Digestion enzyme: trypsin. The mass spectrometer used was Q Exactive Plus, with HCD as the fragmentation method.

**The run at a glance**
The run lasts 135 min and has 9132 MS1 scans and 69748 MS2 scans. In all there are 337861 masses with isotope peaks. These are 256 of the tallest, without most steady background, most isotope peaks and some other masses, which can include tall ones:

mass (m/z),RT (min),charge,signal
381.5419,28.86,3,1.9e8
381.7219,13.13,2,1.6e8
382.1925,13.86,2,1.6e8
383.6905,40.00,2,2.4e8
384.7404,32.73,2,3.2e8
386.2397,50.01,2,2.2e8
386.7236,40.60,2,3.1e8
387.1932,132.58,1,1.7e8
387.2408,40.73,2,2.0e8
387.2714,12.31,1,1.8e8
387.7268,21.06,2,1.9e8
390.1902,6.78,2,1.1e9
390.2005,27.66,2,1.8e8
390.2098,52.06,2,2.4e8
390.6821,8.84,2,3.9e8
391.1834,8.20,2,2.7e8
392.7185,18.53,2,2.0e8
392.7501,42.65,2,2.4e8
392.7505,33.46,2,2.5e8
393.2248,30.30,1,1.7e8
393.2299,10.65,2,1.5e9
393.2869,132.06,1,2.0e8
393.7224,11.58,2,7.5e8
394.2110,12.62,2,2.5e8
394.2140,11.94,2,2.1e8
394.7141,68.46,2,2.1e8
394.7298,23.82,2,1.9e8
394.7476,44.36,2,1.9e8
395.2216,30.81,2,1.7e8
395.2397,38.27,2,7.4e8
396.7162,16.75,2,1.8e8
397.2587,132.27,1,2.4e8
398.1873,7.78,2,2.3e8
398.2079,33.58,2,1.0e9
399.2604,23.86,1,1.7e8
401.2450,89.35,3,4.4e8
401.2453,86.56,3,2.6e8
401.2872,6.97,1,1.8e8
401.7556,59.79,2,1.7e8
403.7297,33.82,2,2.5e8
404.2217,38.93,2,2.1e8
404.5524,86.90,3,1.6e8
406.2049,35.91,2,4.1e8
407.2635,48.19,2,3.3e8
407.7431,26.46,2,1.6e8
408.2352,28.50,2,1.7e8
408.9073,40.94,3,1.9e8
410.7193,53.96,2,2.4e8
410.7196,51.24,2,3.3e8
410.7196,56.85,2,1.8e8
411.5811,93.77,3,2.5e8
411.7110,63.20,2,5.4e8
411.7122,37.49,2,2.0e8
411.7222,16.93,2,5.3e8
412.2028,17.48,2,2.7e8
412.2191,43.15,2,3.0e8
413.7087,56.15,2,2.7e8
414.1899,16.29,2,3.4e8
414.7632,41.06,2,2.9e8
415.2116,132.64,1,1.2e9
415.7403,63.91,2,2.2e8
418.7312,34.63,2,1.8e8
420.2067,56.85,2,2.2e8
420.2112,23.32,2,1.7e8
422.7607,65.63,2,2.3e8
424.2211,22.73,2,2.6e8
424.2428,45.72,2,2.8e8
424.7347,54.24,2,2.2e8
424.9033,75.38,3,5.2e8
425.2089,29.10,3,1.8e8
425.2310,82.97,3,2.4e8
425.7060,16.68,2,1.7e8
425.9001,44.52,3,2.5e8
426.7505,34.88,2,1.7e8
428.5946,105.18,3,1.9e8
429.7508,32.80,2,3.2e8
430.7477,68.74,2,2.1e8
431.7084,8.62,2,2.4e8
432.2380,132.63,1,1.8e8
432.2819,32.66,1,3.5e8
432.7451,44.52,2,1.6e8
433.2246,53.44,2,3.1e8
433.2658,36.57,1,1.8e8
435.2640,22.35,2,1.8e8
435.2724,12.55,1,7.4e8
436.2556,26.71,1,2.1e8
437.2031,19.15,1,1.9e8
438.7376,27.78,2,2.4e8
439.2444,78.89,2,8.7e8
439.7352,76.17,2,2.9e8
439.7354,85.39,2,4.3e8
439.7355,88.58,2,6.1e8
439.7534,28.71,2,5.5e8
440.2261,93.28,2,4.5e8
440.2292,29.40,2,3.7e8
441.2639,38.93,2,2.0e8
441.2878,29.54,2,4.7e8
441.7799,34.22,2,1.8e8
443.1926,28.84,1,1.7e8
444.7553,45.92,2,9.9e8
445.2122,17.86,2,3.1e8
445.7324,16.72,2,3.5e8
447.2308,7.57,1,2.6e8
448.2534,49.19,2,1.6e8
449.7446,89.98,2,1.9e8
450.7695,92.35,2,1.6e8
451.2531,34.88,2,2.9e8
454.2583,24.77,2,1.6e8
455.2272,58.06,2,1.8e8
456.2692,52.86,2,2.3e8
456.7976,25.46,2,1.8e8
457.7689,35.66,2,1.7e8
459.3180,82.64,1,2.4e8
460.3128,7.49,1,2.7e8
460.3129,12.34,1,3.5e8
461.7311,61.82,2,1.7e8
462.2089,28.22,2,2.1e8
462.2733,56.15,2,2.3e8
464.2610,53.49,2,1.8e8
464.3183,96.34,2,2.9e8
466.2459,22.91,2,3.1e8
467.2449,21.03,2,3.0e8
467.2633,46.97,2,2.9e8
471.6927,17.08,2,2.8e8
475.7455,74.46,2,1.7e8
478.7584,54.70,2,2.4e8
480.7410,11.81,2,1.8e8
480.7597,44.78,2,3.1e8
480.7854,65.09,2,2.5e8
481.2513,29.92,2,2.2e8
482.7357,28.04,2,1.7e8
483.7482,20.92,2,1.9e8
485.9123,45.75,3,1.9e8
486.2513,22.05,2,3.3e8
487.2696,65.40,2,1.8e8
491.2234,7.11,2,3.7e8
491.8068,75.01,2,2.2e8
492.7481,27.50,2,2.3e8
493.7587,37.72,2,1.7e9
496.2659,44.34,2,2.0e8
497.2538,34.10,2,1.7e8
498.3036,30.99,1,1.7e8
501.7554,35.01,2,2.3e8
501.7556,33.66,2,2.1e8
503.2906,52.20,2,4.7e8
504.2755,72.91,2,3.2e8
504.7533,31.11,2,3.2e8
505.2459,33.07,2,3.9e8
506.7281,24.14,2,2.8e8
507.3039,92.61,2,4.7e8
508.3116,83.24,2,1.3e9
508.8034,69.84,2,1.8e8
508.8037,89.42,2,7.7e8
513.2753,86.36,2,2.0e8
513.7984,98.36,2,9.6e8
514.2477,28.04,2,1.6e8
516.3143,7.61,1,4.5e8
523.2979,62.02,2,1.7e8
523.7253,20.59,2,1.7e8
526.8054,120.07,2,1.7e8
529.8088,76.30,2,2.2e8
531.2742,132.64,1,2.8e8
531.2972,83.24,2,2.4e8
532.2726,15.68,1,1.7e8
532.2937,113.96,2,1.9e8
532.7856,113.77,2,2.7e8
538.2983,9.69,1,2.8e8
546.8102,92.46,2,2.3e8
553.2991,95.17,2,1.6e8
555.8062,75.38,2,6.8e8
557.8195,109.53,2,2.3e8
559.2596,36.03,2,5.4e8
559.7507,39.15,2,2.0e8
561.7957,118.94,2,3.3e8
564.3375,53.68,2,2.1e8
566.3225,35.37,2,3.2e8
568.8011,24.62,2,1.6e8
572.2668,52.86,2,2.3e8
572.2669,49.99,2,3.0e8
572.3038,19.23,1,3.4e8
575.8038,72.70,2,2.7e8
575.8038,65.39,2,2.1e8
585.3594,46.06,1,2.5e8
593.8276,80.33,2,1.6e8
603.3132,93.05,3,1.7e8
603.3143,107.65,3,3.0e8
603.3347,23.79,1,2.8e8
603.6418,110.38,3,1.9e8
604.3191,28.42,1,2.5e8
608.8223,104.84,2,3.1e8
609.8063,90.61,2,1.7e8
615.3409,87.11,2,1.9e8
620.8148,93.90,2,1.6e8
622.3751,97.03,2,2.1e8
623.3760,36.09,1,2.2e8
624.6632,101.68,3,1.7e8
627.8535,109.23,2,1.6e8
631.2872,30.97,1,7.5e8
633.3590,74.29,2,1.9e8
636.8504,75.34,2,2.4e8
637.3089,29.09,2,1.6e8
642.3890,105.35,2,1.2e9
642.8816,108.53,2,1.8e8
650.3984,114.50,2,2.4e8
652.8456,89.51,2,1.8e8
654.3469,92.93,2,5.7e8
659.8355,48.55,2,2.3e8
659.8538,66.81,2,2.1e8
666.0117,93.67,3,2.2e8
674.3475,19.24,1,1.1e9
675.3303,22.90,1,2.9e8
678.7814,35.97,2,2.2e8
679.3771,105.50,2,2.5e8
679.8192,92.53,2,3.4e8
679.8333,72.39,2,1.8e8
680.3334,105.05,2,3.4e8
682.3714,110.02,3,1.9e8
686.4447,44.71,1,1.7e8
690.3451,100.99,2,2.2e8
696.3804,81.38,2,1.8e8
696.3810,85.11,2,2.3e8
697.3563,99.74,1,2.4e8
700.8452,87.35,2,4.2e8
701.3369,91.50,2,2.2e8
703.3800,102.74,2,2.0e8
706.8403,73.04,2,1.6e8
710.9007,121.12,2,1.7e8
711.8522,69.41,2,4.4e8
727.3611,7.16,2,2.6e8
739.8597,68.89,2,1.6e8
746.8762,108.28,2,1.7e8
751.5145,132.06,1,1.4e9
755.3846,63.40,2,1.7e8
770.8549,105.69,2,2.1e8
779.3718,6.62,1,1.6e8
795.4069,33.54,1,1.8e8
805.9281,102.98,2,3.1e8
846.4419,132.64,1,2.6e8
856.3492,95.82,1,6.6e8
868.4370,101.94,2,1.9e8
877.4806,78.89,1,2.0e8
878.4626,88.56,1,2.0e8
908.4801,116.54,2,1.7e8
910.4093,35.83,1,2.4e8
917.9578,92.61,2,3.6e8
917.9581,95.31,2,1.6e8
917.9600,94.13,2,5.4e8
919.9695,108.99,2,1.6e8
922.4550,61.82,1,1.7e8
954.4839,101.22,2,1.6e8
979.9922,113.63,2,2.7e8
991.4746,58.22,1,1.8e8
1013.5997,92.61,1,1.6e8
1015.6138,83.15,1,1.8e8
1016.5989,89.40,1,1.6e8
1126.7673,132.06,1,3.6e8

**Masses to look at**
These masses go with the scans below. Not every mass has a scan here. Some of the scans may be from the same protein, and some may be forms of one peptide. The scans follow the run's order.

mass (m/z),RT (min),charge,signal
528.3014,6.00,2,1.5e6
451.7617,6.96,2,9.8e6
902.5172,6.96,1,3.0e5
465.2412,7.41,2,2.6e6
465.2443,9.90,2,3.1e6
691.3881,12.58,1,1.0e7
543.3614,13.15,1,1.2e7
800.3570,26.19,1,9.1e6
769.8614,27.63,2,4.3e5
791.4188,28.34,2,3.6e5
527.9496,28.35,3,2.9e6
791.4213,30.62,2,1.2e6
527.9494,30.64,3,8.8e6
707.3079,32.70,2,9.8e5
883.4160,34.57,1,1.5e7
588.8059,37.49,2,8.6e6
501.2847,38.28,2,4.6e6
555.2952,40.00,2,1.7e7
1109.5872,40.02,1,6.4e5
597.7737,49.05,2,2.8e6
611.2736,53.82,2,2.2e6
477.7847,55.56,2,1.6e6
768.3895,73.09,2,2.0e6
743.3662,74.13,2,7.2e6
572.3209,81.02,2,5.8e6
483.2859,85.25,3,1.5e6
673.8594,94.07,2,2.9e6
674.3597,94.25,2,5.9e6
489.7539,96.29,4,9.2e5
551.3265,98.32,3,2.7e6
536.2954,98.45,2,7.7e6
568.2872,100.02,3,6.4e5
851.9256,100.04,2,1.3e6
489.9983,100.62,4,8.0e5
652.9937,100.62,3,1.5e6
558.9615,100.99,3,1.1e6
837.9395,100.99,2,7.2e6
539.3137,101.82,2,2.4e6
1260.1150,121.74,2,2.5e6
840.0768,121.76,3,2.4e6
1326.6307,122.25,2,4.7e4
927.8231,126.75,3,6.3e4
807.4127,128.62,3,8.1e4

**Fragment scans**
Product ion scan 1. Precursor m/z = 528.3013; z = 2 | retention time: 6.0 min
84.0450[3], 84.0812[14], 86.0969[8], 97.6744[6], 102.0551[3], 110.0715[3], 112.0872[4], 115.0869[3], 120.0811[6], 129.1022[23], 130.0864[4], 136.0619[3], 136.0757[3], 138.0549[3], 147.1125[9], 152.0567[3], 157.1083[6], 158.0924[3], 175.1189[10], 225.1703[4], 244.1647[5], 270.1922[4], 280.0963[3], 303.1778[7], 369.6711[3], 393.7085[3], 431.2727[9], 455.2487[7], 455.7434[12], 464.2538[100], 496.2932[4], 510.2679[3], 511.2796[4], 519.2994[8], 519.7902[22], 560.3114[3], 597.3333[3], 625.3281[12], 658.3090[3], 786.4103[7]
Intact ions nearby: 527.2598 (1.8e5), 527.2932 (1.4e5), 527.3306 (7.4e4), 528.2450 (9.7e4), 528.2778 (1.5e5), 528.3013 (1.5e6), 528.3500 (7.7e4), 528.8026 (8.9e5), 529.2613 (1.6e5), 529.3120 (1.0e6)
Top candidate: RLPEEQRK, good, 95%
Annotation:
y1-H2O 129.10
prec-NH3++ 519.79
imm. K-NH3 84.08
b5 625.33
y3 431.27
y1 147.11
prec-H2O++ 519.30
imm. L/I 86.10
b7++ 455.25
y6 786.41
imm. R-NH3 112.09
b2 270.19
y1-NH3 130.09
a5 597.33
y6++ 393.71
imm. E-H2O 84.05
imm. E 102.06
y4 560.31

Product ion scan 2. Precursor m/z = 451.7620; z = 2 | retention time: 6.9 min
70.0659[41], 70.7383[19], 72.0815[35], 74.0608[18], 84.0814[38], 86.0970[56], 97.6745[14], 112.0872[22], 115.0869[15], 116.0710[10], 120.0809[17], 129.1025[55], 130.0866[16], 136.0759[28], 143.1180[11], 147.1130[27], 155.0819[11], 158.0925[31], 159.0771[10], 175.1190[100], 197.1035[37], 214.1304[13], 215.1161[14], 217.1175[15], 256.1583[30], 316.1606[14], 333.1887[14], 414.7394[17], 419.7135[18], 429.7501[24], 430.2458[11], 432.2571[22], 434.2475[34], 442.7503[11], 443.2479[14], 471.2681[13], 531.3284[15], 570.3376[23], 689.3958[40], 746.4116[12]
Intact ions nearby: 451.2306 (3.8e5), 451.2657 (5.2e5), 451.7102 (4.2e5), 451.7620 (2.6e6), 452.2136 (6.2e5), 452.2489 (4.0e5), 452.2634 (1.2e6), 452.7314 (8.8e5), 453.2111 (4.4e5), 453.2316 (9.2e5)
Top candidate: GRGTVVTGR, firm, 99%
Annotation:
y1 175.12
y7 689.40
b2-NH3 197.10
imm. V 72.08
y1-NH3 158.09
b6 570.34
imm. R-NH3 112.09
y4 432.26
imm. T 74.06
y8-NH3++ 414.74
y5 531.33
y3-NH3 316.16
prec-NH3++ 443.25
y2-NH3 215.12
y3 333.19
b2 214.13
b5 471.27
int. GT 159.08

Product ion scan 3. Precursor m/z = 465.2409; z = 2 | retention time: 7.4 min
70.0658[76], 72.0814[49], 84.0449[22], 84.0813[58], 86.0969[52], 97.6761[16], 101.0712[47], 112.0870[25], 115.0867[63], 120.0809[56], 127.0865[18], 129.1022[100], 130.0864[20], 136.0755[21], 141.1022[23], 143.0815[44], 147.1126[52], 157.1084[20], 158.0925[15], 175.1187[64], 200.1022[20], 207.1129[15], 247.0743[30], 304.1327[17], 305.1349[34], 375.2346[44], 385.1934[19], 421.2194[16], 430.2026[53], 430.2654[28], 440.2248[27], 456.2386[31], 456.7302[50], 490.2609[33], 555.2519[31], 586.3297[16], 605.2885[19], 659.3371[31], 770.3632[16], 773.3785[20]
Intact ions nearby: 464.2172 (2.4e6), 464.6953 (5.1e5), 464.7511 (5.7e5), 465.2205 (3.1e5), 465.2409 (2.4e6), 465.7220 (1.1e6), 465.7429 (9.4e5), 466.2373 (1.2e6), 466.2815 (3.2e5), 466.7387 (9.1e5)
Top candidate: RPAN[Deamidated]DLSR, good, 90%
Annotation:
imm. P 70.07
y1 175.12
imm. L/I 86.10
prec-NH3++ 456.73
y3 375.23
y4 490.26
b5 555.25
prec-H2O++ 456.24
b4 440.22
imm. R-NH3 112.09
y1-H2O 157.11
y7 773.38
y5 605.29
y1-NH3 158.09

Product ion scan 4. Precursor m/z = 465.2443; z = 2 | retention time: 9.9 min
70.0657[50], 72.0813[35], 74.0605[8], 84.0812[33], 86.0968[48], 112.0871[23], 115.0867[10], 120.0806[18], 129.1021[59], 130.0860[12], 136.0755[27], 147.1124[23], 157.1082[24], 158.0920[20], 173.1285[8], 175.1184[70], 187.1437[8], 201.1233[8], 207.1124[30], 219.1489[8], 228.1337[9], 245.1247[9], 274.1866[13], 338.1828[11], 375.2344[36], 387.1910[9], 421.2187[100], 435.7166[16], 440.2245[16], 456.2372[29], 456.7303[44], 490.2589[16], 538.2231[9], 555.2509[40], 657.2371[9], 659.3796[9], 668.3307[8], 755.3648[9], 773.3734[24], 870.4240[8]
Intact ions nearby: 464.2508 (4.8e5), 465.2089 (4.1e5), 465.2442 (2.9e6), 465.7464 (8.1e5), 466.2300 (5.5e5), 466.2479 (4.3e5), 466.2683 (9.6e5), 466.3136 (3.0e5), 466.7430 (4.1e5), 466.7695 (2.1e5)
Same precursor as scan 3, but 3 min later. Recurring here: that scan's b4, b5, y1, y3, y4 and y7.
Top candidate: RPAN[Deamidated]DLSR, good, 95%
Annotation:
y1 175.12
imm. P 70.07
imm. L/I 86.10
prec-NH3++ 456.73
b5 555.25
y3 375.23
prec-H2O++ 456.24
y7 773.37
y1-H2O 157.11
imm. R-NH3 112.09
y1-NH3 158.09
y4 490.26
b4 440.22
y7++ 387.19
y2-NH3 245.12
b7 755.36
b5-NH3 538.22
int. LS-CO 173.13
b6 668.33
int. LS 201.12

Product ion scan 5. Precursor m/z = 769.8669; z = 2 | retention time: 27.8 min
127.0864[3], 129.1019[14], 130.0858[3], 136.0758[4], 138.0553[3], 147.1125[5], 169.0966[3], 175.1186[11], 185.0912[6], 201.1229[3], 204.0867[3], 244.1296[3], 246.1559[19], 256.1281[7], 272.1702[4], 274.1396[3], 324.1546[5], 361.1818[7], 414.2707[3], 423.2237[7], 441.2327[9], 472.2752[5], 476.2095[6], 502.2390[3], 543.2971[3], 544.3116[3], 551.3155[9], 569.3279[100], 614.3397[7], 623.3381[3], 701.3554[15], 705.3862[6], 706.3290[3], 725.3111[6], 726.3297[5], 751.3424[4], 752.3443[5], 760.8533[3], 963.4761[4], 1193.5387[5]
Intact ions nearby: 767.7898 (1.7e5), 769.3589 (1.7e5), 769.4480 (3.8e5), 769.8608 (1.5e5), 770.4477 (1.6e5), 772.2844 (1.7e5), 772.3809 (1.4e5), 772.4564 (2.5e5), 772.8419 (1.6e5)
Top candidate: TTAADN[Deamidated]YVPKDDAR as its M+1 isotope, fair, 80%; else TTAADNYVPKDDAR as its M+2 isotope, speculative, 10%
Annotation (first sequence):
y2 246.16
y6 701.36
y1 175.12
b3-H2O 256.13
y3 361.18
y4 476.21
b2-H2O 185.09
y10 1193.54
imm. Y 136.08
int. TAA 244.13
b3 274.14

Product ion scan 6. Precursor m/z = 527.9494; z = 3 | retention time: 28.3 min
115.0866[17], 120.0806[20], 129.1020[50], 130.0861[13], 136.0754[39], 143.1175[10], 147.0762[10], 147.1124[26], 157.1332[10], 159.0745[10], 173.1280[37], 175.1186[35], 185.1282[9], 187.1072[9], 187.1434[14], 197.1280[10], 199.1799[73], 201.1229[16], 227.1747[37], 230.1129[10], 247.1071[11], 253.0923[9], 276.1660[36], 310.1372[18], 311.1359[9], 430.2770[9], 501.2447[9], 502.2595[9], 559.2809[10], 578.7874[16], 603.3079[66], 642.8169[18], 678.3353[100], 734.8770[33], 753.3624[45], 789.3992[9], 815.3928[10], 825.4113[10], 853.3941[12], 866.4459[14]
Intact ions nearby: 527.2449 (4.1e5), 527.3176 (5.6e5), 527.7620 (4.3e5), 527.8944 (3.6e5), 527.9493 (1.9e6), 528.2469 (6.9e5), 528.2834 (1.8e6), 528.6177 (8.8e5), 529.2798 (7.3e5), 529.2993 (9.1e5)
Top candidate: ILAQQGRPDTPETR, firm, 99%
Annotation:
y12++ 678.34
a2 199.18
y5 603.31
b2 227.17
y2 276.17
y1 175.12
y13++ 734.88
y11++ 642.82
y10++ 578.79
int. LA-CO 157.13
y7 815.39
y4 502.26
int. LA 185.13

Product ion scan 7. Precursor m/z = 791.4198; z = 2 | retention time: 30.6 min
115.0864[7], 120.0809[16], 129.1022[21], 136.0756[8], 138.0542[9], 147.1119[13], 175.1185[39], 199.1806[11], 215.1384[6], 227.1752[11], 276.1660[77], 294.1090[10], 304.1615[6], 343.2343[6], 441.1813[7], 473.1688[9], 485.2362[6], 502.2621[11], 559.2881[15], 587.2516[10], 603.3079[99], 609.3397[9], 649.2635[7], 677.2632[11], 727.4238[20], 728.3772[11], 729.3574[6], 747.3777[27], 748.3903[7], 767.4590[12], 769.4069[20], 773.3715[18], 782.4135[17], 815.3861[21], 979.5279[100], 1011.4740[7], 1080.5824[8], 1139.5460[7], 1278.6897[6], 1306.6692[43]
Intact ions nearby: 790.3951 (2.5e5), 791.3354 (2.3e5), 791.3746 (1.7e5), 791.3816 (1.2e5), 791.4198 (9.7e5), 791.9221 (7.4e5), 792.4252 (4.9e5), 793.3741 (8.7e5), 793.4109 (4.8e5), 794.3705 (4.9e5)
Same neutral mass as scan 6, in a different charge state, but 2 min later. Shared peaks include that scan's b2, y1, y2, y4, y5 and y7.
Top candidate: ILAQQGRPDTPETR, good, 90%
Annotation:
b9 979.53
y5 603.31
y2 276.17
b12 1306.67
y1 175.12
y7 815.39
prec-H2O++ 782.41
b7 767.46
y4 502.26
a2 199.18
b2 227.18
b10 1080.58
y10-NH3 1139.55
y9-NH3 1011.47
y4-NH3 485.24

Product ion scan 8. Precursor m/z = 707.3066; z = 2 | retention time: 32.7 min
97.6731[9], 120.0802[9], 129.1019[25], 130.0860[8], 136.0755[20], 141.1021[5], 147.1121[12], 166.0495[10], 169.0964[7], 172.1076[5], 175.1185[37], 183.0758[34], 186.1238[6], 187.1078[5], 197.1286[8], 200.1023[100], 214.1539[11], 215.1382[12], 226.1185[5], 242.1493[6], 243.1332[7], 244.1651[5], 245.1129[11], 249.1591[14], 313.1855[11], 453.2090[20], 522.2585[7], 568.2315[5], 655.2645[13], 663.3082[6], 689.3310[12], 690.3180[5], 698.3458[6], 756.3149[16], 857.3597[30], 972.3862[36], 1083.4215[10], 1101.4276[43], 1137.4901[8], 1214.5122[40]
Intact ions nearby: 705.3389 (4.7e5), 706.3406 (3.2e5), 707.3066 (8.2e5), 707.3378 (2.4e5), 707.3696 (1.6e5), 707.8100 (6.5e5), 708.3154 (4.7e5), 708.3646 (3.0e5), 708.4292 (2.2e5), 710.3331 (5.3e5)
Top candidate: AQIEN[Deamidated]TTSDYDR, firm, 99%
Annotation:
b2 200.10
y9 1101.43
y10 1214.51
y1 175.12
y8 972.39
b2-NH3 183.08
y7 857.36
imm. Y 136.08
y3 453.21
y6 756.31
y5 655.26
int. IE-CO 215.14
b3 313.19
int. QI-CO 214.15
y9-H2O 1083.42
int. IE 243.13
int. QI 242.15
a2 172.11
y4 568.23

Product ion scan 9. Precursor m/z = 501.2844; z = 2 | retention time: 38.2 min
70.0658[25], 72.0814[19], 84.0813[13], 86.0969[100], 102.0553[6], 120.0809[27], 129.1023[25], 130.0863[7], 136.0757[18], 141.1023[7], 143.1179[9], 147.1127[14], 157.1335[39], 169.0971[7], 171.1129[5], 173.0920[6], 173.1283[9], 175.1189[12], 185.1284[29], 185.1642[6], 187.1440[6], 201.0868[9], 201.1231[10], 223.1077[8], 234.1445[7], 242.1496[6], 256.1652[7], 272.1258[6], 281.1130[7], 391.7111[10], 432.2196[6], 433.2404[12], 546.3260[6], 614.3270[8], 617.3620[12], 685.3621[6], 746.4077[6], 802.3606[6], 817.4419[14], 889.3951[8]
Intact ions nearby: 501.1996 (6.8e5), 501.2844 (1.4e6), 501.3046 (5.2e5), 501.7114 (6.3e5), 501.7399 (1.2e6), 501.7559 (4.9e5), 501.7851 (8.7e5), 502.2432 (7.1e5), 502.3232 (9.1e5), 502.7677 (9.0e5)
Top candidate: ALAEAIAQSK, firm, 99%
Annotation:
imm. L/I 86.10
a2 157.13
b2 185.13
y1-H2O 129.10
y1 147.11
y8 817.44
imm. K-NH3 84.08
y6 617.36
y4 433.24
int. AE 201.09
y1-NH3 130.09
y2 234.14
b3 256.17
int. AEA 272.13
y5 546.33
imm. E 102.06
int. AE-CO 173.09
y7 746.41

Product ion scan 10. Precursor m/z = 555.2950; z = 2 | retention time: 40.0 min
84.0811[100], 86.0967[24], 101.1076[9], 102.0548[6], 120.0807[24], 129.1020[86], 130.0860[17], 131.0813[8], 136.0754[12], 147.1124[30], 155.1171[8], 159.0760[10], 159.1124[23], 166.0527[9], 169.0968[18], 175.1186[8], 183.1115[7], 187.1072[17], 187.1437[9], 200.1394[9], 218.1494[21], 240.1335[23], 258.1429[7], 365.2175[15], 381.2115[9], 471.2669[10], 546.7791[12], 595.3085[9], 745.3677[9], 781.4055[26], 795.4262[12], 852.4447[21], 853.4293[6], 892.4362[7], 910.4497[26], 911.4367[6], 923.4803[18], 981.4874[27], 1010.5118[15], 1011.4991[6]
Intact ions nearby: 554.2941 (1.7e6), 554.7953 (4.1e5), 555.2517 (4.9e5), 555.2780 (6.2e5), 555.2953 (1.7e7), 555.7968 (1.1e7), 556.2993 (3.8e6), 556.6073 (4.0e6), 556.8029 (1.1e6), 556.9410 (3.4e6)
Top candidate: KQ[Deamidated]ASVYDVAK, firm, 99%
Annotation:
imm. K-NH3 84.08
y1-H2O 129.10
y1 147.11
y9 981.49
y7 781.41
b2-H2O 240.13
y2 218.15
y8 852.44
y1-NH3 130.09
imm. Y 136.08
prec-NH3++ 546.78
y2-H2O 200.14
y5 595.31
a1 101.11
b8 892.44
b2 258.14

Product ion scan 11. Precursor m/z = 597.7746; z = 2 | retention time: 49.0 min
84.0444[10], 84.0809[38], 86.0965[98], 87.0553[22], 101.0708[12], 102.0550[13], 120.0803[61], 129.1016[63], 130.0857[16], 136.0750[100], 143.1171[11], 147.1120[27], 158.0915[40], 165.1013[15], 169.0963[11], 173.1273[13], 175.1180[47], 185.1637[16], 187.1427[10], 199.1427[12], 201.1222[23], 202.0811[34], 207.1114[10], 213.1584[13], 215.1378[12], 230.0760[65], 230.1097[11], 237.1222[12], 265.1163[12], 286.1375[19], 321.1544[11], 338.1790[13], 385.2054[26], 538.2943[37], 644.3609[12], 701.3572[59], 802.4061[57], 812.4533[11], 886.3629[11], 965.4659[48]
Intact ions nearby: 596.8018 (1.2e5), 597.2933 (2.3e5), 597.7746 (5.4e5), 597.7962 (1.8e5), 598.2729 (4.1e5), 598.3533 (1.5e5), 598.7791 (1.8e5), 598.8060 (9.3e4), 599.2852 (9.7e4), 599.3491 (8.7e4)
Top candidate: NDYTYTVYR, firm, 99%
Annotation:
imm. Y 136.08
b2 230.08
y5 701.36
y6 802.41
y7 965.47
y1 175.12
y1-NH3 158.09
y4 538.29
a2 202.08
int. TV 201.12
a1 87.06
int. TV-CO 173.13
y2 338.18
int. YT 265.12
int. YT-CO 237.12
y2-NH3 321.15

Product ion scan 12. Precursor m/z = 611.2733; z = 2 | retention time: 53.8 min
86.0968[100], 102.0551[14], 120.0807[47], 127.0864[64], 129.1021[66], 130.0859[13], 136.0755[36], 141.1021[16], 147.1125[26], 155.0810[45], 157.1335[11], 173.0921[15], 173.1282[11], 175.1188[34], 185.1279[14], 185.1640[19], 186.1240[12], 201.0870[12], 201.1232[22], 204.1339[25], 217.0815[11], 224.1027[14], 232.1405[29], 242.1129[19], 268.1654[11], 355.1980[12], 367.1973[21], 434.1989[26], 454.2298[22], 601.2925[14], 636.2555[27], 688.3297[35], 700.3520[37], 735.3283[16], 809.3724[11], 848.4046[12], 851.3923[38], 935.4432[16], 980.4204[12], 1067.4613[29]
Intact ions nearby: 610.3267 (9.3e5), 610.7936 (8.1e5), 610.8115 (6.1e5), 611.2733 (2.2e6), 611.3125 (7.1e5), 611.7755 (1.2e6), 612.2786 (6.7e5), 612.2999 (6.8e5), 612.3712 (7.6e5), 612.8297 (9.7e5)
Top candidate: GPSEYSFSYGK, firm, 99%
Annotation:
y1-H2O 129.10
a2 127.09
imm. F 120.08
b2 155.08
y7 851.39
imm. Y 136.08
y6 688.33
y9 1067.46
y1 147.11
y2 204.13
y4 454.23
y3 367.20
b3 242.11
imm. E 102.06
y5 601.29
b3-H2O 224.10
y1-NH3 130.09
y2-H2O 186.12
int. SE 217.08

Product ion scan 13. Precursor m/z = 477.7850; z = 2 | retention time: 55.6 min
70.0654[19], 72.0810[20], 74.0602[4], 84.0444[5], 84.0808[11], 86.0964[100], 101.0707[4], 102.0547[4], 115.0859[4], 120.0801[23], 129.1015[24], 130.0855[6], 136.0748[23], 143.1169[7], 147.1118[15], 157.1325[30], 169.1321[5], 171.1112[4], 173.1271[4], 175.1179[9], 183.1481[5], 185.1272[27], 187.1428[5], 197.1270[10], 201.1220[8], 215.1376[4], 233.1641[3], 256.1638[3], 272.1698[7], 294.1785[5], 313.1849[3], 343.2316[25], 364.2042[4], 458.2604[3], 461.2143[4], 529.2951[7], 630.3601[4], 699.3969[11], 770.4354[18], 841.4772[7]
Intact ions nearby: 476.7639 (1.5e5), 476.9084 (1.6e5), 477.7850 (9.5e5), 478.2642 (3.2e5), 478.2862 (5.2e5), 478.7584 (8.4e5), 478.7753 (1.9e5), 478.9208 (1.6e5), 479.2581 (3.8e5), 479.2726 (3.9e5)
Top candidate: LAAGIADPVK, firm, 99%
Annotation:
imm. L/I 86.10
a2 157.13
b2 185.13
y3 343.23
y1-H2O 129.10
imm. V 72.08
imm. P 70.07
y8 770.44
y1 147.11
imm. K-NH3 84.08
y7 699.40
int. PV 197.13
y5 529.30
y9 841.48
int. GI-CO 143.12
y1-NH3 130.09
int. PV-CO 169.13
int. GI 171.11
y4 458.26
b4 313.18
b3 256.16

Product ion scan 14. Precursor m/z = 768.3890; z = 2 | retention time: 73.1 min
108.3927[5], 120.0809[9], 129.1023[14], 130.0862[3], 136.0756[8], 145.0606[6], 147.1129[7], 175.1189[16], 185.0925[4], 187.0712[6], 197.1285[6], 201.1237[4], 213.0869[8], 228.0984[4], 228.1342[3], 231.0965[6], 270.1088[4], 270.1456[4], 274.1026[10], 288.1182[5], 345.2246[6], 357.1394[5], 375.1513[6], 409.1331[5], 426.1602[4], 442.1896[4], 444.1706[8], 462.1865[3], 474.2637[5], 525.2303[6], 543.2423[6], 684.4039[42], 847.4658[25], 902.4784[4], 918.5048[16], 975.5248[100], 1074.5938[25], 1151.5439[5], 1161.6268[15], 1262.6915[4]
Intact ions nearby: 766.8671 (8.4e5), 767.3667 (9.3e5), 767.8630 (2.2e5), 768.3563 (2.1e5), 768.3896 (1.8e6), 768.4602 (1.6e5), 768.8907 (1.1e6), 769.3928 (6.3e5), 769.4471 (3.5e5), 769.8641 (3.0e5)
Top candidate: SGETSVGAYPIEAVR, firm, 99%
Annotation:
y9 975.52
y6 684.40
y7 847.47
y10 1074.59
y1 175.12
y8 918.50
y11 1161.63
b3 274.10
imm. Y 136.08
b5-H2O 444.17
int. ET-H2O 213.09
b4 375.15
b2 145.06
b6-H2O 543.24
int. ET 231.10
y3 345.22
int. GE 187.07
b4-H2O 357.14
y4 474.26
int. GET 288.12
int. GET-H2O 270.11
int. VGA 228.13
b5 462.19

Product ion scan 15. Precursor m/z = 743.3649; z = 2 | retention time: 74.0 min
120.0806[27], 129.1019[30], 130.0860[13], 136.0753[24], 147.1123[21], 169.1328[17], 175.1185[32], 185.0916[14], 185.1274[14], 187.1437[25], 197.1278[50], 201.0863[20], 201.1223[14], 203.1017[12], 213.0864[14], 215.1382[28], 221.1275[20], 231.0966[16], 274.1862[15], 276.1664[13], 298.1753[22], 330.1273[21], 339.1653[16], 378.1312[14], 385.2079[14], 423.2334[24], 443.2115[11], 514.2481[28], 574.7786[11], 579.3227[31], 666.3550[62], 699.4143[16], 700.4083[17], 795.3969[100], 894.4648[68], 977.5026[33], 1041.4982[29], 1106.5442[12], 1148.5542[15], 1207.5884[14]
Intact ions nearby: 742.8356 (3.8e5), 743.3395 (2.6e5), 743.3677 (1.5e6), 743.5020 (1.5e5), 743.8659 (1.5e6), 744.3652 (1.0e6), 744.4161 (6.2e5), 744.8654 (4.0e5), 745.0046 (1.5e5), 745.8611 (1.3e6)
Top candidate: LTTEM[Oxidation]VESGVFTR, firm, 99%
Annotation:
y7 795.40
y8 894.46
y6 666.36
b2-H2O 197.13
y9-CH4SO 977.50
y1 175.12
y5 579.32
y9 1041.50
b2 215.14
imm. F 120.08
a2 187.14
y3 423.23
b3-H2O 298.18
int. TE 231.10
int. TEM[Oxidation] 378.13
y11-CH4SO 1207.59
int. TT-H2O 185.09
int. TE-H2O 213.09
y2 276.17
int. TT 203.10
y10-CH4SO 1106.54

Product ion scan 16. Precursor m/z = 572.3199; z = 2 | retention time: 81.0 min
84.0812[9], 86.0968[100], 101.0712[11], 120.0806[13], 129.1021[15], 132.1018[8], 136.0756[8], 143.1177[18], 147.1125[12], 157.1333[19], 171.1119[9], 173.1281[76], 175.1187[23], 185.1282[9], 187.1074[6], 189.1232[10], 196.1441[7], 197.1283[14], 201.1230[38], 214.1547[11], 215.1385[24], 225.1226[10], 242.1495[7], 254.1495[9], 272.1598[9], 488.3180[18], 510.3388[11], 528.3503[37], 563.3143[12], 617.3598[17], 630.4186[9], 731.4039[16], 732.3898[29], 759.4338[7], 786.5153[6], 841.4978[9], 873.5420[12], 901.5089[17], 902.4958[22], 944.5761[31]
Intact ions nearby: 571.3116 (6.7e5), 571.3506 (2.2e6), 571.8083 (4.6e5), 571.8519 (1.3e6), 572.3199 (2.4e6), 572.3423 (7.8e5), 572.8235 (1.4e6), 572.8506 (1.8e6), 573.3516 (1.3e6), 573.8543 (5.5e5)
Top candidate: QLGLN[Deamidated]ETVLR, fair, 80%; else Q[Deamidated]LGLNETVLR, speculative, 15%
Annotation (first sequence):
imm. L/I 86.10
y6 732.39
y1 175.12
y8 902.50
y4 488.32
y5 617.36
prec-H2O++ 563.31
a2 214.15
a1 101.07
b2-NH3 225.12
b2 242.15

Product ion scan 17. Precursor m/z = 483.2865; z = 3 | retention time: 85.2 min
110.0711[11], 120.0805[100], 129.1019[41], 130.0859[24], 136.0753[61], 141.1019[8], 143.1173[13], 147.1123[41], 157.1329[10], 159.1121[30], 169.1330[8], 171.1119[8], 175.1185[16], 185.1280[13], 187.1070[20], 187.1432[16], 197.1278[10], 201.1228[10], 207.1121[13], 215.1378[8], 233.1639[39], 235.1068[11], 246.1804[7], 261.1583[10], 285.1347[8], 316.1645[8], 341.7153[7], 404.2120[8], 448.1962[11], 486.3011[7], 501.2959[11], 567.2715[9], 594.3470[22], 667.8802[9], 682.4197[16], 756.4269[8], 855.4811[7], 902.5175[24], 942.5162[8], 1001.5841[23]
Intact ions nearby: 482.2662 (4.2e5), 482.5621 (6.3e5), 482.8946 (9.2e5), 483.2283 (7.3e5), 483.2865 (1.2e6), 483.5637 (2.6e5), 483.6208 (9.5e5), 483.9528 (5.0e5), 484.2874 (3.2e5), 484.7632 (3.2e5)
Top candidate: IFSVVGARPQFVK, firm, 99%
Annotation:
imm. F 120.08
y1-H2O 129.10
y1 147.11
a2 233.16
int. SV-CO 159.11
y1-NH3 130.09
y8 902.52
y9 1001.58
y11++ 594.35
int. SV 187.11
int. FS-CO 207.11
y9++ 501.30
int. FS 235.11
y3++ 197.13
b2 261.16
y12++ 667.88
y2 246.18

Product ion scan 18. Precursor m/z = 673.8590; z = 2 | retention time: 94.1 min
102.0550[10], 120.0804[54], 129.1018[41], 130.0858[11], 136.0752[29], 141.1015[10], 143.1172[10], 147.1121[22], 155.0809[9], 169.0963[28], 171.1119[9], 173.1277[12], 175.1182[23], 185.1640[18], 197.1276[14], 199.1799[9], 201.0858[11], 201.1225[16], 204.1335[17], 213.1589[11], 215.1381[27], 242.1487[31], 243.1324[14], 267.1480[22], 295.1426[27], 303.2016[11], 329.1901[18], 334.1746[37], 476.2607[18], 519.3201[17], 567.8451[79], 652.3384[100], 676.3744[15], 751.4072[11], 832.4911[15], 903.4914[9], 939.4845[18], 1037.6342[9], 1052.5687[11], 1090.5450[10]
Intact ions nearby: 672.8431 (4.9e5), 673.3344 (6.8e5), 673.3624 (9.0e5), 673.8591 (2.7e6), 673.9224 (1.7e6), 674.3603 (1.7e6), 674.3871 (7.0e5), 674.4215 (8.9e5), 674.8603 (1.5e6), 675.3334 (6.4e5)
Top candidate: FFLSTVPPEPGR, firm, 99%
Annotation:
y6 652.34
imm. F 120.08
b2 295.14
y1 175.12
a2 267.15
y9 939.48
y3 329.19
y10 1052.57
y7 751.41
imm. E 102.06

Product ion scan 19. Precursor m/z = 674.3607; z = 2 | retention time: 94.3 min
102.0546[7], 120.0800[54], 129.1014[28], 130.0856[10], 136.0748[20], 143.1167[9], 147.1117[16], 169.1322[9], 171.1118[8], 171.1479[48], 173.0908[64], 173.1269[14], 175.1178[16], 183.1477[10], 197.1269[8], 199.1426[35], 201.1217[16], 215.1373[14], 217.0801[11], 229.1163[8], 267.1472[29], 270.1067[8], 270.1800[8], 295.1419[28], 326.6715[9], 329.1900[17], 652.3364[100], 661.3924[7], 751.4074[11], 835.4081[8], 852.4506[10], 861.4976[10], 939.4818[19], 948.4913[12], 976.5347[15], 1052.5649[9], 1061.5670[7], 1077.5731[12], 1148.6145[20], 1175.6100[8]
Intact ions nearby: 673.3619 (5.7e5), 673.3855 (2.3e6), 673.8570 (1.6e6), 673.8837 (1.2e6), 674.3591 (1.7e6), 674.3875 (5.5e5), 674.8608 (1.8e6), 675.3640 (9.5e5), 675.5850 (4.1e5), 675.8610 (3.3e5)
Top candidate: FFLSTVPPEPGR as its M+1 isotope, firm, 99%
Annotation:
y6 652.34
imm. F 120.08
a2 267.15
b2 295.14
y9 939.48
y3 329.19
int. LS 201.12
y1 175.12
int. LS-CO 173.13
y7 751.41
y8 852.45
y10 1052.56
int. VP-CO 169.13
y6++ 326.67
int. VP 197.13
imm. E 102.05

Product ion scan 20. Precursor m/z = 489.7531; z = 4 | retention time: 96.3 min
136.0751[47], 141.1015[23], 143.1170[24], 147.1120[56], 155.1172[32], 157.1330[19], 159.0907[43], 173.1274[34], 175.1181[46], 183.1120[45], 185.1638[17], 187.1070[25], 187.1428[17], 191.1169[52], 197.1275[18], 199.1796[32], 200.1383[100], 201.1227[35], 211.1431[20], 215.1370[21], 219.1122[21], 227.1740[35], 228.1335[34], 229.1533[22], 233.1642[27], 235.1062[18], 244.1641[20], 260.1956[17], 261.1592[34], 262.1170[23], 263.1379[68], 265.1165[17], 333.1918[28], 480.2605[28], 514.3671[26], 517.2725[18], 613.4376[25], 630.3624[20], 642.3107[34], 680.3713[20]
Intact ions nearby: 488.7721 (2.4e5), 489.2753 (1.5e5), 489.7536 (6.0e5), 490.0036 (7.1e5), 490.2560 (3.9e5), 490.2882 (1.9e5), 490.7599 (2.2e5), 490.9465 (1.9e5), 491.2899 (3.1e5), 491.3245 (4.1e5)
Top candidate: NLAFNLGGHTNHSIFWK, good, 90%
Annotation:
a2 200.14
y1 147.11
imm. W 159.09
y11++ 642.31
b2 228.13
y3 480.26
y2 333.19
y5 680.37

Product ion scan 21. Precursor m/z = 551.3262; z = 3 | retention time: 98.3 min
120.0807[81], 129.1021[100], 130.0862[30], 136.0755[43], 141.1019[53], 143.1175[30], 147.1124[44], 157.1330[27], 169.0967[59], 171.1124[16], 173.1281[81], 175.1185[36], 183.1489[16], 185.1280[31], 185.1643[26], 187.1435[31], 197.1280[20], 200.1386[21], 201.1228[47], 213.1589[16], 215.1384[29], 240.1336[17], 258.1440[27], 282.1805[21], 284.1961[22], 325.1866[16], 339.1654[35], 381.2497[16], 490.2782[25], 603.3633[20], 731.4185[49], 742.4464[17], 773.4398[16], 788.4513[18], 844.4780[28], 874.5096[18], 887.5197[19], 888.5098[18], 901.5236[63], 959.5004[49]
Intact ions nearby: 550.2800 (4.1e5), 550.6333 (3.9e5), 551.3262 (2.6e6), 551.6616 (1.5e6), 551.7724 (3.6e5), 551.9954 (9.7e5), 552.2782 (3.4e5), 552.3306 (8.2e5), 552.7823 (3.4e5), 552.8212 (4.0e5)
Top candidate: APAIVLKDADLDLAVK, good, 90%
Annotation:
y1-H2O 129.10
b2 169.10
a2 141.10
y9 959.50
y1 147.11
y1-NH3 130.09
y8 844.48
int. AIV 284.20
int. PAI 282.18
b3 240.13
y14++ 742.45
int. PAIV 381.25
y7 773.44

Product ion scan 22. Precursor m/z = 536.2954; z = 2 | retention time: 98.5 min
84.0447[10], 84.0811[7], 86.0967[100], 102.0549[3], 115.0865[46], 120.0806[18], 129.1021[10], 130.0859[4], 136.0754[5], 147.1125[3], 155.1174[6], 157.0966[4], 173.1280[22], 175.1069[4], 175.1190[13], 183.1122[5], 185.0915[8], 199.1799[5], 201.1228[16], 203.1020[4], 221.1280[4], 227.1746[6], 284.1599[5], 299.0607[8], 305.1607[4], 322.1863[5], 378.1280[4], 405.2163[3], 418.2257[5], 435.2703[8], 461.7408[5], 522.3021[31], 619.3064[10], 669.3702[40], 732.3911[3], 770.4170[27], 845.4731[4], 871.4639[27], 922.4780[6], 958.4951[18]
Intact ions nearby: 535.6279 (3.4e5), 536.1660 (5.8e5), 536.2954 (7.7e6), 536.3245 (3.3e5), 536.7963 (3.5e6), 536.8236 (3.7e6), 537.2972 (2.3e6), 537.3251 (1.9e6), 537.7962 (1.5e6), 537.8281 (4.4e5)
Top candidate: LSTTFSLFR, firm, 99%
Annotation:
imm. L/I 86.10
y5 669.37
y4 522.30
y7 871.46
y6 770.42
a2 173.13
imm. F 120.08
y8 958.50
b2 201.12
y1 175.12
b6-H2O 619.31
int. TT-H2O 185.09
y3 435.27
b3-H2O 284.16
y2 322.19
b2-H2O 183.11
int. TT 203.10
y2-NH3 305.16
int. TT-CO 175.11
b7-H2O 732.39

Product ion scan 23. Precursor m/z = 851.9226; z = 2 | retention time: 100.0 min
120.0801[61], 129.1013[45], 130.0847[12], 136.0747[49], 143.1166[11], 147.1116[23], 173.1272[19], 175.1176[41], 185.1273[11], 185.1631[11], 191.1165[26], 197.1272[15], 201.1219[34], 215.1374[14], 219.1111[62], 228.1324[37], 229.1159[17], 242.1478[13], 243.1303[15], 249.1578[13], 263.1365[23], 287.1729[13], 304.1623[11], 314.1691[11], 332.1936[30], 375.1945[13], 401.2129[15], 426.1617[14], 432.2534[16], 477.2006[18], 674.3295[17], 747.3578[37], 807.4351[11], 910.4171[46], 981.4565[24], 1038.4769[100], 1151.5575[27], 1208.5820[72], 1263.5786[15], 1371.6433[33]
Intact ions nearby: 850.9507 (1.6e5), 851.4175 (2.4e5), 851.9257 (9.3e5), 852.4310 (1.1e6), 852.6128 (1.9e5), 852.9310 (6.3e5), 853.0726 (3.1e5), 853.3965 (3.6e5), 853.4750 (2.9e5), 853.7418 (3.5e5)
Top candidate: AFLYGLGAYGEEGVTR, firm, 99%
Annotation:
y10 1038.48
y12 1208.58
b2 219.11
imm. F 120.08
imm. Y 136.07
y8 910.42
y1 175.12
int. GLG 228.13
y7 747.36
int. VT 201.12
y13 1371.64
b3 332.19
y11 1151.56
a2 191.12
y9 981.46
int. VT-CO 173.13
y4 432.25
int. LGA 242.15

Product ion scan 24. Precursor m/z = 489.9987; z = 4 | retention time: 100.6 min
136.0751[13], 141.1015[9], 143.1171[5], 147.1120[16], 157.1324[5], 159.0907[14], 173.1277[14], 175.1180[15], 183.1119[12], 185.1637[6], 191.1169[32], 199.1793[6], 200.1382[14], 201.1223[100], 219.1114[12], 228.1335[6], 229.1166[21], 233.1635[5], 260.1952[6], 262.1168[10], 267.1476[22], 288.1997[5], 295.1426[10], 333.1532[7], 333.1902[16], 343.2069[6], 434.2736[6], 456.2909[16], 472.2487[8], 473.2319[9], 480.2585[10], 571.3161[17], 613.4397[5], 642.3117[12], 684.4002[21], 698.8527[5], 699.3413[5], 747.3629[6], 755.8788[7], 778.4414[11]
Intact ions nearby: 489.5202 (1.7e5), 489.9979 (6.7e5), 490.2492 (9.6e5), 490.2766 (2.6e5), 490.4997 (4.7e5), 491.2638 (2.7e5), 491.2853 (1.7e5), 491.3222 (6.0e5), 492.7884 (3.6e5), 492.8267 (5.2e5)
Compared with scan 20, the neutral mass is about 0.98 Da heavier. Recurring here: that scan's y1, y2, y3 and y11++. Moved by the same mass: that scan's b2 to 229.12.
Top candidate: N[Deamidated]LAFNLGGHTNHSIFWK, fair, 80%
Annotation:
a2 201.12
b2 229.12
y1 147.11
y2 333.19
imm. W 159.09
y11++ 642.31
y3 480.26
int. AFN 333.15
y13++ 755.88
int. LGG 228.13
y13-NH3++ 747.36
y12++ 698.85

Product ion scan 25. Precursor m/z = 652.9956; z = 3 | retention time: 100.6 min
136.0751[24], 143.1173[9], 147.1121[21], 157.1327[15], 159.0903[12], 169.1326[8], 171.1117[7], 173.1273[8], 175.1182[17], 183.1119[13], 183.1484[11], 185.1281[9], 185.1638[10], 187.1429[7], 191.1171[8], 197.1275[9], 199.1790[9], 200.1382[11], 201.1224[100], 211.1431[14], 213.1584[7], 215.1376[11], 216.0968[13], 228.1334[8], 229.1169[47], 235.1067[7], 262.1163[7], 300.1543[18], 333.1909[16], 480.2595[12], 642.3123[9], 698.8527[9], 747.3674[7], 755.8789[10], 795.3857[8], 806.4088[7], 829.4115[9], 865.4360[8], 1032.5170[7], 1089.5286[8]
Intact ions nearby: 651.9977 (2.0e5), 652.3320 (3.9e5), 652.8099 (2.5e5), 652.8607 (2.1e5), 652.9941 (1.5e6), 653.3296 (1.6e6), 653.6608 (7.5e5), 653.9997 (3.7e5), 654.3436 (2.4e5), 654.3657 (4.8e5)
Compared with scan 20, this peptide measures about 0.98 Da heavier. Shared peaks include that scan's y1, y2, y3 and y11++. Moved by the same mass: that scan's b2 to 229.12.
Top candidate: N[Deamidated]LAFNLGGHTNHSIFWK, good, 90%
Annotation:
a2 201.12
b2 229.12
y1 147.11
b3 300.15
y2 333.19
int. LA-CO 157.13
int. TN 216.10
y3 480.26
imm. W 159.09
int. NL-CO 200.14
y13++ 755.88
y14++ 829.41
int. LG-CO 143.12
y11++ 642.31
int. LA 185.13
y12++ 698.85
int. NL 228.13
int. FN 262.12
y8 1032.52
y13-NH3++ 747.37
int. LG 171.11

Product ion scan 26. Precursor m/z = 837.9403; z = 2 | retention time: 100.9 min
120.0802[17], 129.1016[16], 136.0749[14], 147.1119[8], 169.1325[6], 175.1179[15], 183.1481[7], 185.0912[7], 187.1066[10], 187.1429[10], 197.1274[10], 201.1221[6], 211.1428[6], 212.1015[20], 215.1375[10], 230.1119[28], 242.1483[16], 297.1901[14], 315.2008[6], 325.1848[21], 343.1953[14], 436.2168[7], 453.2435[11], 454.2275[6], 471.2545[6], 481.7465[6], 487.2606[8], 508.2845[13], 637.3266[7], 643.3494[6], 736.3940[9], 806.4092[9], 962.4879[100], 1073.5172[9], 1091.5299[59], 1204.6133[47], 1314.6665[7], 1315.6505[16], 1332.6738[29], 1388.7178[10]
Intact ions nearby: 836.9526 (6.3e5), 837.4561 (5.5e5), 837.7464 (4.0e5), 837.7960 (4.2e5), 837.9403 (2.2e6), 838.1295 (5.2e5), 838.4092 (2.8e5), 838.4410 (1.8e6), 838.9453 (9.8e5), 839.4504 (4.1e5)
Top candidate: GATIQIEPEVEGYLR, firm, 99%
Annotation:
y8 962.49
y9 1091.53
y10 1204.61
y11 1332.67
b3 230.11
b4-H2O 325.18
b3-H2O 212.10
int. IQ 242.15
y11-NH3 1315.65
y1 175.12
imm. Y 136.07
b4 343.20
y4 508.28
b5-H2O 453.24
int. TI-CO 187.14
int. TI-H2O 197.13
int. TI 215.14
y9-H2O 1073.52
y6 736.39
y5 637.33
y11-H2O 1314.67
b5-NH3 454.23
a4 315.20
y8++ 481.75
b5 471.25

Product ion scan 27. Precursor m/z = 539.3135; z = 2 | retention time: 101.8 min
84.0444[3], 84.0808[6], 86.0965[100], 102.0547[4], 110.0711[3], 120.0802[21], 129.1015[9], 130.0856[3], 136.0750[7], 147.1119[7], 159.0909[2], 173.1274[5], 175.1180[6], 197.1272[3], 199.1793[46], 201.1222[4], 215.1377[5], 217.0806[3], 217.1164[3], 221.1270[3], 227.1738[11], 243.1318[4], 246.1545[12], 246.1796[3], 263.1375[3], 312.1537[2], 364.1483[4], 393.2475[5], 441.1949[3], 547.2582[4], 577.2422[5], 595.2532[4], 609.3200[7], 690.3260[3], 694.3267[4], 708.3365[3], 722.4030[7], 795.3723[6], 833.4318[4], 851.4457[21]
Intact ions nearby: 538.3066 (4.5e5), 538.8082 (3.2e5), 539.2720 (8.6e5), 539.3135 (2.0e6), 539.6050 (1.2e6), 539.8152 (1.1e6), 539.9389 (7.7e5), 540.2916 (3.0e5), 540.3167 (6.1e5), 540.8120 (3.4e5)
Top candidate: LIELSEFVK, firm, 99%
Annotation:
imm. L/I 86.10
a2 199.18
imm. F 120.08
y7 851.45
b2 227.17
y1-H2O 129.10
y6 722.40
y5 609.32
y1 147.11
imm. K-NH3 84.08
y3 393.25
int. IE-CO 215.14
int. LS-CO 173.13
y7-H2O 833.43
int. SEF 364.15
int. LS 201.12
int. IE 243.13
imm. E 102.05
y1-NH3 130.09
int. SE 217.08
imm. E-H2O 84.04
y2 246.18

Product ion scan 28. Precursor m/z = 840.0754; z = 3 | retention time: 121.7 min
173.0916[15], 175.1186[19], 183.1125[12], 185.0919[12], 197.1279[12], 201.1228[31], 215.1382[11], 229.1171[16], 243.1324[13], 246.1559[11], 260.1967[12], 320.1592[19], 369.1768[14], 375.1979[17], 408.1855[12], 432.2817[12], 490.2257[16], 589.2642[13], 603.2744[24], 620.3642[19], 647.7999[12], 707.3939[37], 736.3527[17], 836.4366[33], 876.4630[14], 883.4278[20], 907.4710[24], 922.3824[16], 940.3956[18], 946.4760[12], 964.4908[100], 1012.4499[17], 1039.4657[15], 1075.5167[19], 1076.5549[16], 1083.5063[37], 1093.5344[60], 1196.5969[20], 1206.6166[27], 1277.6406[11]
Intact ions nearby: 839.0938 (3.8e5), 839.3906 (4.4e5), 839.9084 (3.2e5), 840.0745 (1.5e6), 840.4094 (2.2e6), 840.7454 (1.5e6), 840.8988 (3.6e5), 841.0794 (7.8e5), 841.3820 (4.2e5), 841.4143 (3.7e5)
Top candidate: EVGTGYFDAVTTAIEGAESSTTALK, firm, 99%
Annotation:
y10 964.49
y11 1093.53
y7 707.39
y8 836.44
a2 201.12
y12 1206.62
y9 907.47
y11-H2O 1075.52
y6 620.36
b9 940.40
b9-H2O 922.38
b2 229.12
b10 1039.47
int. TA 173.09
b4-H2O 369.18
int. IE 243.13
b6-H2O 589.26
y4 432.28
y2 260.20
y10-H2O 946.48
y13 1277.64
int. IE-CO 215.14

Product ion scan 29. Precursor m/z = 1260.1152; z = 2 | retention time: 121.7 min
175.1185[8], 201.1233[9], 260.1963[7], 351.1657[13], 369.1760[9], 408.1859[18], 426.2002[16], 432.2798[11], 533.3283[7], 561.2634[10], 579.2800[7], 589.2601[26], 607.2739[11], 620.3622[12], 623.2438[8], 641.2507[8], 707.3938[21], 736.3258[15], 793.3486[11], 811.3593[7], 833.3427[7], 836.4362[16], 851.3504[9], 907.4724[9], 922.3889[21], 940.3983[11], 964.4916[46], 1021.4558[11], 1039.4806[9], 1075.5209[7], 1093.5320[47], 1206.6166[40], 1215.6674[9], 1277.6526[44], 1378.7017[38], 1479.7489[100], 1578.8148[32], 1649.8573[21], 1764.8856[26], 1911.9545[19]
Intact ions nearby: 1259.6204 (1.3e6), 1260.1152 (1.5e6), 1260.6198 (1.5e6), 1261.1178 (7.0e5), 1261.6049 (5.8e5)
Top candidate: EVGTGYFDAVTTAIEGAESSTTALK as its M+1 isotope, firm, 99%
Annotation:
y15 1479.75
y11 1093.53
y10 964.49
y13 1277.65
y12 1206.62
y14 1378.70
y16 1578.81
b6-H2O 589.26
y18 1764.89
y7 707.39
b9-H2O 922.39
y17 1649.86
y19 1911.95
y8 836.44
b5-H2O 426.20
b7-H2O 736.33
y6 620.36
b10-H2O 1021.46
b6 607.27
y4 432.28
b9 940.40
b8-H2O 851.35
a2 201.12
y9 907.47
b10 1039.48
b4-H2O 369.18
y5 533.33
a6 579.28
y11-H2O 1075.52
y2 260.20

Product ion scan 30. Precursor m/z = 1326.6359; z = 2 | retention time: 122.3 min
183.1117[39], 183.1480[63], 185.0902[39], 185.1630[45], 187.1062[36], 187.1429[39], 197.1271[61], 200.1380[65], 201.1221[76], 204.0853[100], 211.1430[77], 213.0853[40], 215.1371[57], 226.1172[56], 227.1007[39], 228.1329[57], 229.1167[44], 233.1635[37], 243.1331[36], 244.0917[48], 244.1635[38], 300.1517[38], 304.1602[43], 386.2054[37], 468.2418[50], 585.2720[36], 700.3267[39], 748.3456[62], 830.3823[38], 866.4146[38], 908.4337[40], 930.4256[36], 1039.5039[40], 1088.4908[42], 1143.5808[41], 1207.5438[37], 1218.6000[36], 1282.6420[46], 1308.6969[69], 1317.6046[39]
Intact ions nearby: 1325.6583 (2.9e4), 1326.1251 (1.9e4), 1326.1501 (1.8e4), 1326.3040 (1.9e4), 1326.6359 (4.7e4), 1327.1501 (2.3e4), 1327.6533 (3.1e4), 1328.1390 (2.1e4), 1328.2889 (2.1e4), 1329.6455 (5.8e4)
Top candidate: GLDIDAFSRERMNATLEELEGER as its M+1 isotope, tentative, 40%; else GLDIDAFSRERMN[Deamidated]ATLEELEGER, speculative, 20%
Annotation (first sequence):
y2 304.16
y15-NH3++ 908.43
prec-NH3++ 1317.60
y14-NH3++ 830.38

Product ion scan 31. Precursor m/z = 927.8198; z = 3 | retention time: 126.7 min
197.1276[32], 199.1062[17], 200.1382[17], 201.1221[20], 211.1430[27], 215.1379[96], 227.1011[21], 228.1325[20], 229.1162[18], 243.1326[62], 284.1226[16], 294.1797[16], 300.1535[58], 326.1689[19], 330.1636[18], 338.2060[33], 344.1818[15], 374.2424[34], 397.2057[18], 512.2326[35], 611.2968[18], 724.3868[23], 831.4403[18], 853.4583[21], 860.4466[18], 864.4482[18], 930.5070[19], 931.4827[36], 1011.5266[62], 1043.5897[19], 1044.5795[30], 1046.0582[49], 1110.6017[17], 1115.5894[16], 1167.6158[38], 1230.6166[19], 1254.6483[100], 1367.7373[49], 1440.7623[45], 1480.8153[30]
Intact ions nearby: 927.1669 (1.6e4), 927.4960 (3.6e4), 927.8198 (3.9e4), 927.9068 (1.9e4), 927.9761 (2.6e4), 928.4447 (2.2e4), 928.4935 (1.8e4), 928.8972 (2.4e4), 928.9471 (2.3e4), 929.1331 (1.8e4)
Top candidate: EILADFPEGLDVLISGVGTGGHLSGVAR as its M+2 isotope, good, 90%
Annotation:
y14 1254.65
a2 215.14
y11 1011.53
b2 243.13
int. LAD 300.15
y22++ 1046.06
y15 1367.74
y13 1167.62
int. PEGLD 512.23
b3-H2O 338.21
y16 1480.82
int. PE 227.10
y9 853.46
int. IS 201.12
int. GVA 228.13
int. PEGL 397.21
int. LD 229.12
int. PEGLDV 611.30
y12 1110.60
int. PE-CO 199.11
int. PEG 284.12

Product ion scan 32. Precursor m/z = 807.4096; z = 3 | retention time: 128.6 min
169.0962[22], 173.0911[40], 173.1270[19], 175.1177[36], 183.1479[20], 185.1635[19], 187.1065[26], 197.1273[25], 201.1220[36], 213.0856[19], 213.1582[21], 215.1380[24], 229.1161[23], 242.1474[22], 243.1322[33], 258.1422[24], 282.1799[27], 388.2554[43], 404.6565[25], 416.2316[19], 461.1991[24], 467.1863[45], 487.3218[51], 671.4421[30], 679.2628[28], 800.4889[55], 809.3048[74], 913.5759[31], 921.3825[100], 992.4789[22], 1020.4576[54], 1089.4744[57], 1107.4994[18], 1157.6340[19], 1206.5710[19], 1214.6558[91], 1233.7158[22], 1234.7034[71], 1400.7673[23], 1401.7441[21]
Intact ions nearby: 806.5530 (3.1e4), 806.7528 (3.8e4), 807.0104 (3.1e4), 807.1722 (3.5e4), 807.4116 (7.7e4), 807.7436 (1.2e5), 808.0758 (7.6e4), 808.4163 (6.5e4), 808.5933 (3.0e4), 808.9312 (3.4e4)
Top candidate: HDVDPDEIVSVGDEIEALVLQK, firm, 99%
Annotation:
b8 921.38
y11 1214.66
b10-H2O 1089.47
y7 800.49
b9 1020.46
y4 487.32
b4 467.19
y3 388.26
int. EI 243.13
y8 913.58
y6 671.44
b6 679.26
int. VS 187.11
b7++ 404.66
int. EI-CO 215.14
y2-NH3 258.14
b8++ 461.20
y13 1400.77
int. LQ 242.15
int. VS-H2O 169.10
int. IV 213.16
y10 1157.63
b11 1206.57
int. DP 213.09
int. IV-CO 185.16
b10 1107.50

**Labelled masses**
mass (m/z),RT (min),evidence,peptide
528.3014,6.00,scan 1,RLPEEQRK
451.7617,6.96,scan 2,GRGTVVTGR
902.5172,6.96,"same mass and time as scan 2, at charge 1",GRGTVVTGR
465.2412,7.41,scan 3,RPAN[Deamidated]DLSR
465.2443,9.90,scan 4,RPAN[Deamidated]DLSR
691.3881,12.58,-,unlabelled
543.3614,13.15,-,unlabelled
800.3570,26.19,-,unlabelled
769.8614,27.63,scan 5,TTAADN[Deamidated]YVPKDDAR as its M+1 isotope (uncertain)
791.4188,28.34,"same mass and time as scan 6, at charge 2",ILAQQGRPDTPETR
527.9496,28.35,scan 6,ILAQQGRPDTPETR
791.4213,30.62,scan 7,ILAQQGRPDTPETR
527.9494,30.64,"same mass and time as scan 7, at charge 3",ILAQQGRPDTPETR
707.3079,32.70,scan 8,AQIEN[Deamidated]TTSDYDR
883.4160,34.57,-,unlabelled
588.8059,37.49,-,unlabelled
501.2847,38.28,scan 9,ALAEAIAQSK
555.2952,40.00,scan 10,KQ[Deamidated]ASVYDVAK
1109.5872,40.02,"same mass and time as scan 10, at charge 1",KQ[Deamidated]ASVYDVAK
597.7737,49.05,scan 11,NDYTYTVYR
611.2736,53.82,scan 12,GPSEYSFSYGK
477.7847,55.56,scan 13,LAAGIADPVK
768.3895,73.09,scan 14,SGETSVGAYPIEAVR
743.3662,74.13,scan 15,LTTEM[Oxidation]VESGVFTR
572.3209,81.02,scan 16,QLGLN[Deamidated]ETVLR (site uncertain)
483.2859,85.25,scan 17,IFSVVGARPQFVK
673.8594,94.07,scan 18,FFLSTVPPEPGR
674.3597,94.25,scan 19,FFLSTVPPEPGR as its M+1 isotope
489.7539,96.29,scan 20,NLAFNLGGHTNHSIFWK
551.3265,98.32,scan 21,APAIVLKDADLDLAVK
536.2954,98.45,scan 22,LSTTFSLFR
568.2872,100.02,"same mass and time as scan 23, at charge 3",AFLYGLGAYGEEGVTR
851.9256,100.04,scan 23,AFLYGLGAYGEEGVTR
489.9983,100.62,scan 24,N[Deamidated]LAFNLGGHTNHSIFWK (uncertain)
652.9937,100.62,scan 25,N[Deamidated]LAFNLGGHTNHSIFWK
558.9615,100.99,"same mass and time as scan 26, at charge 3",GATIQIEPEVEGYLR
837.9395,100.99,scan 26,GATIQIEPEVEGYLR
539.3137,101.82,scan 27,LIELSEFVK
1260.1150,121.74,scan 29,EVGTGYFDAVTTAIEGAESSTTALK as its M+1 isotope
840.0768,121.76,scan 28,EVGTGYFDAVTTAIEGAESSTTALK
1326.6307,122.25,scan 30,GLDIDAFSRERMNATLEELEGER as its M+1 isotope (only a guess)
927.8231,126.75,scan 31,EILADFPEGLDVLISGVGTGGHLSGVAR as its M+2 isotope
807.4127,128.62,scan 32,HDVDPDEIVSVGDEIEALVLQK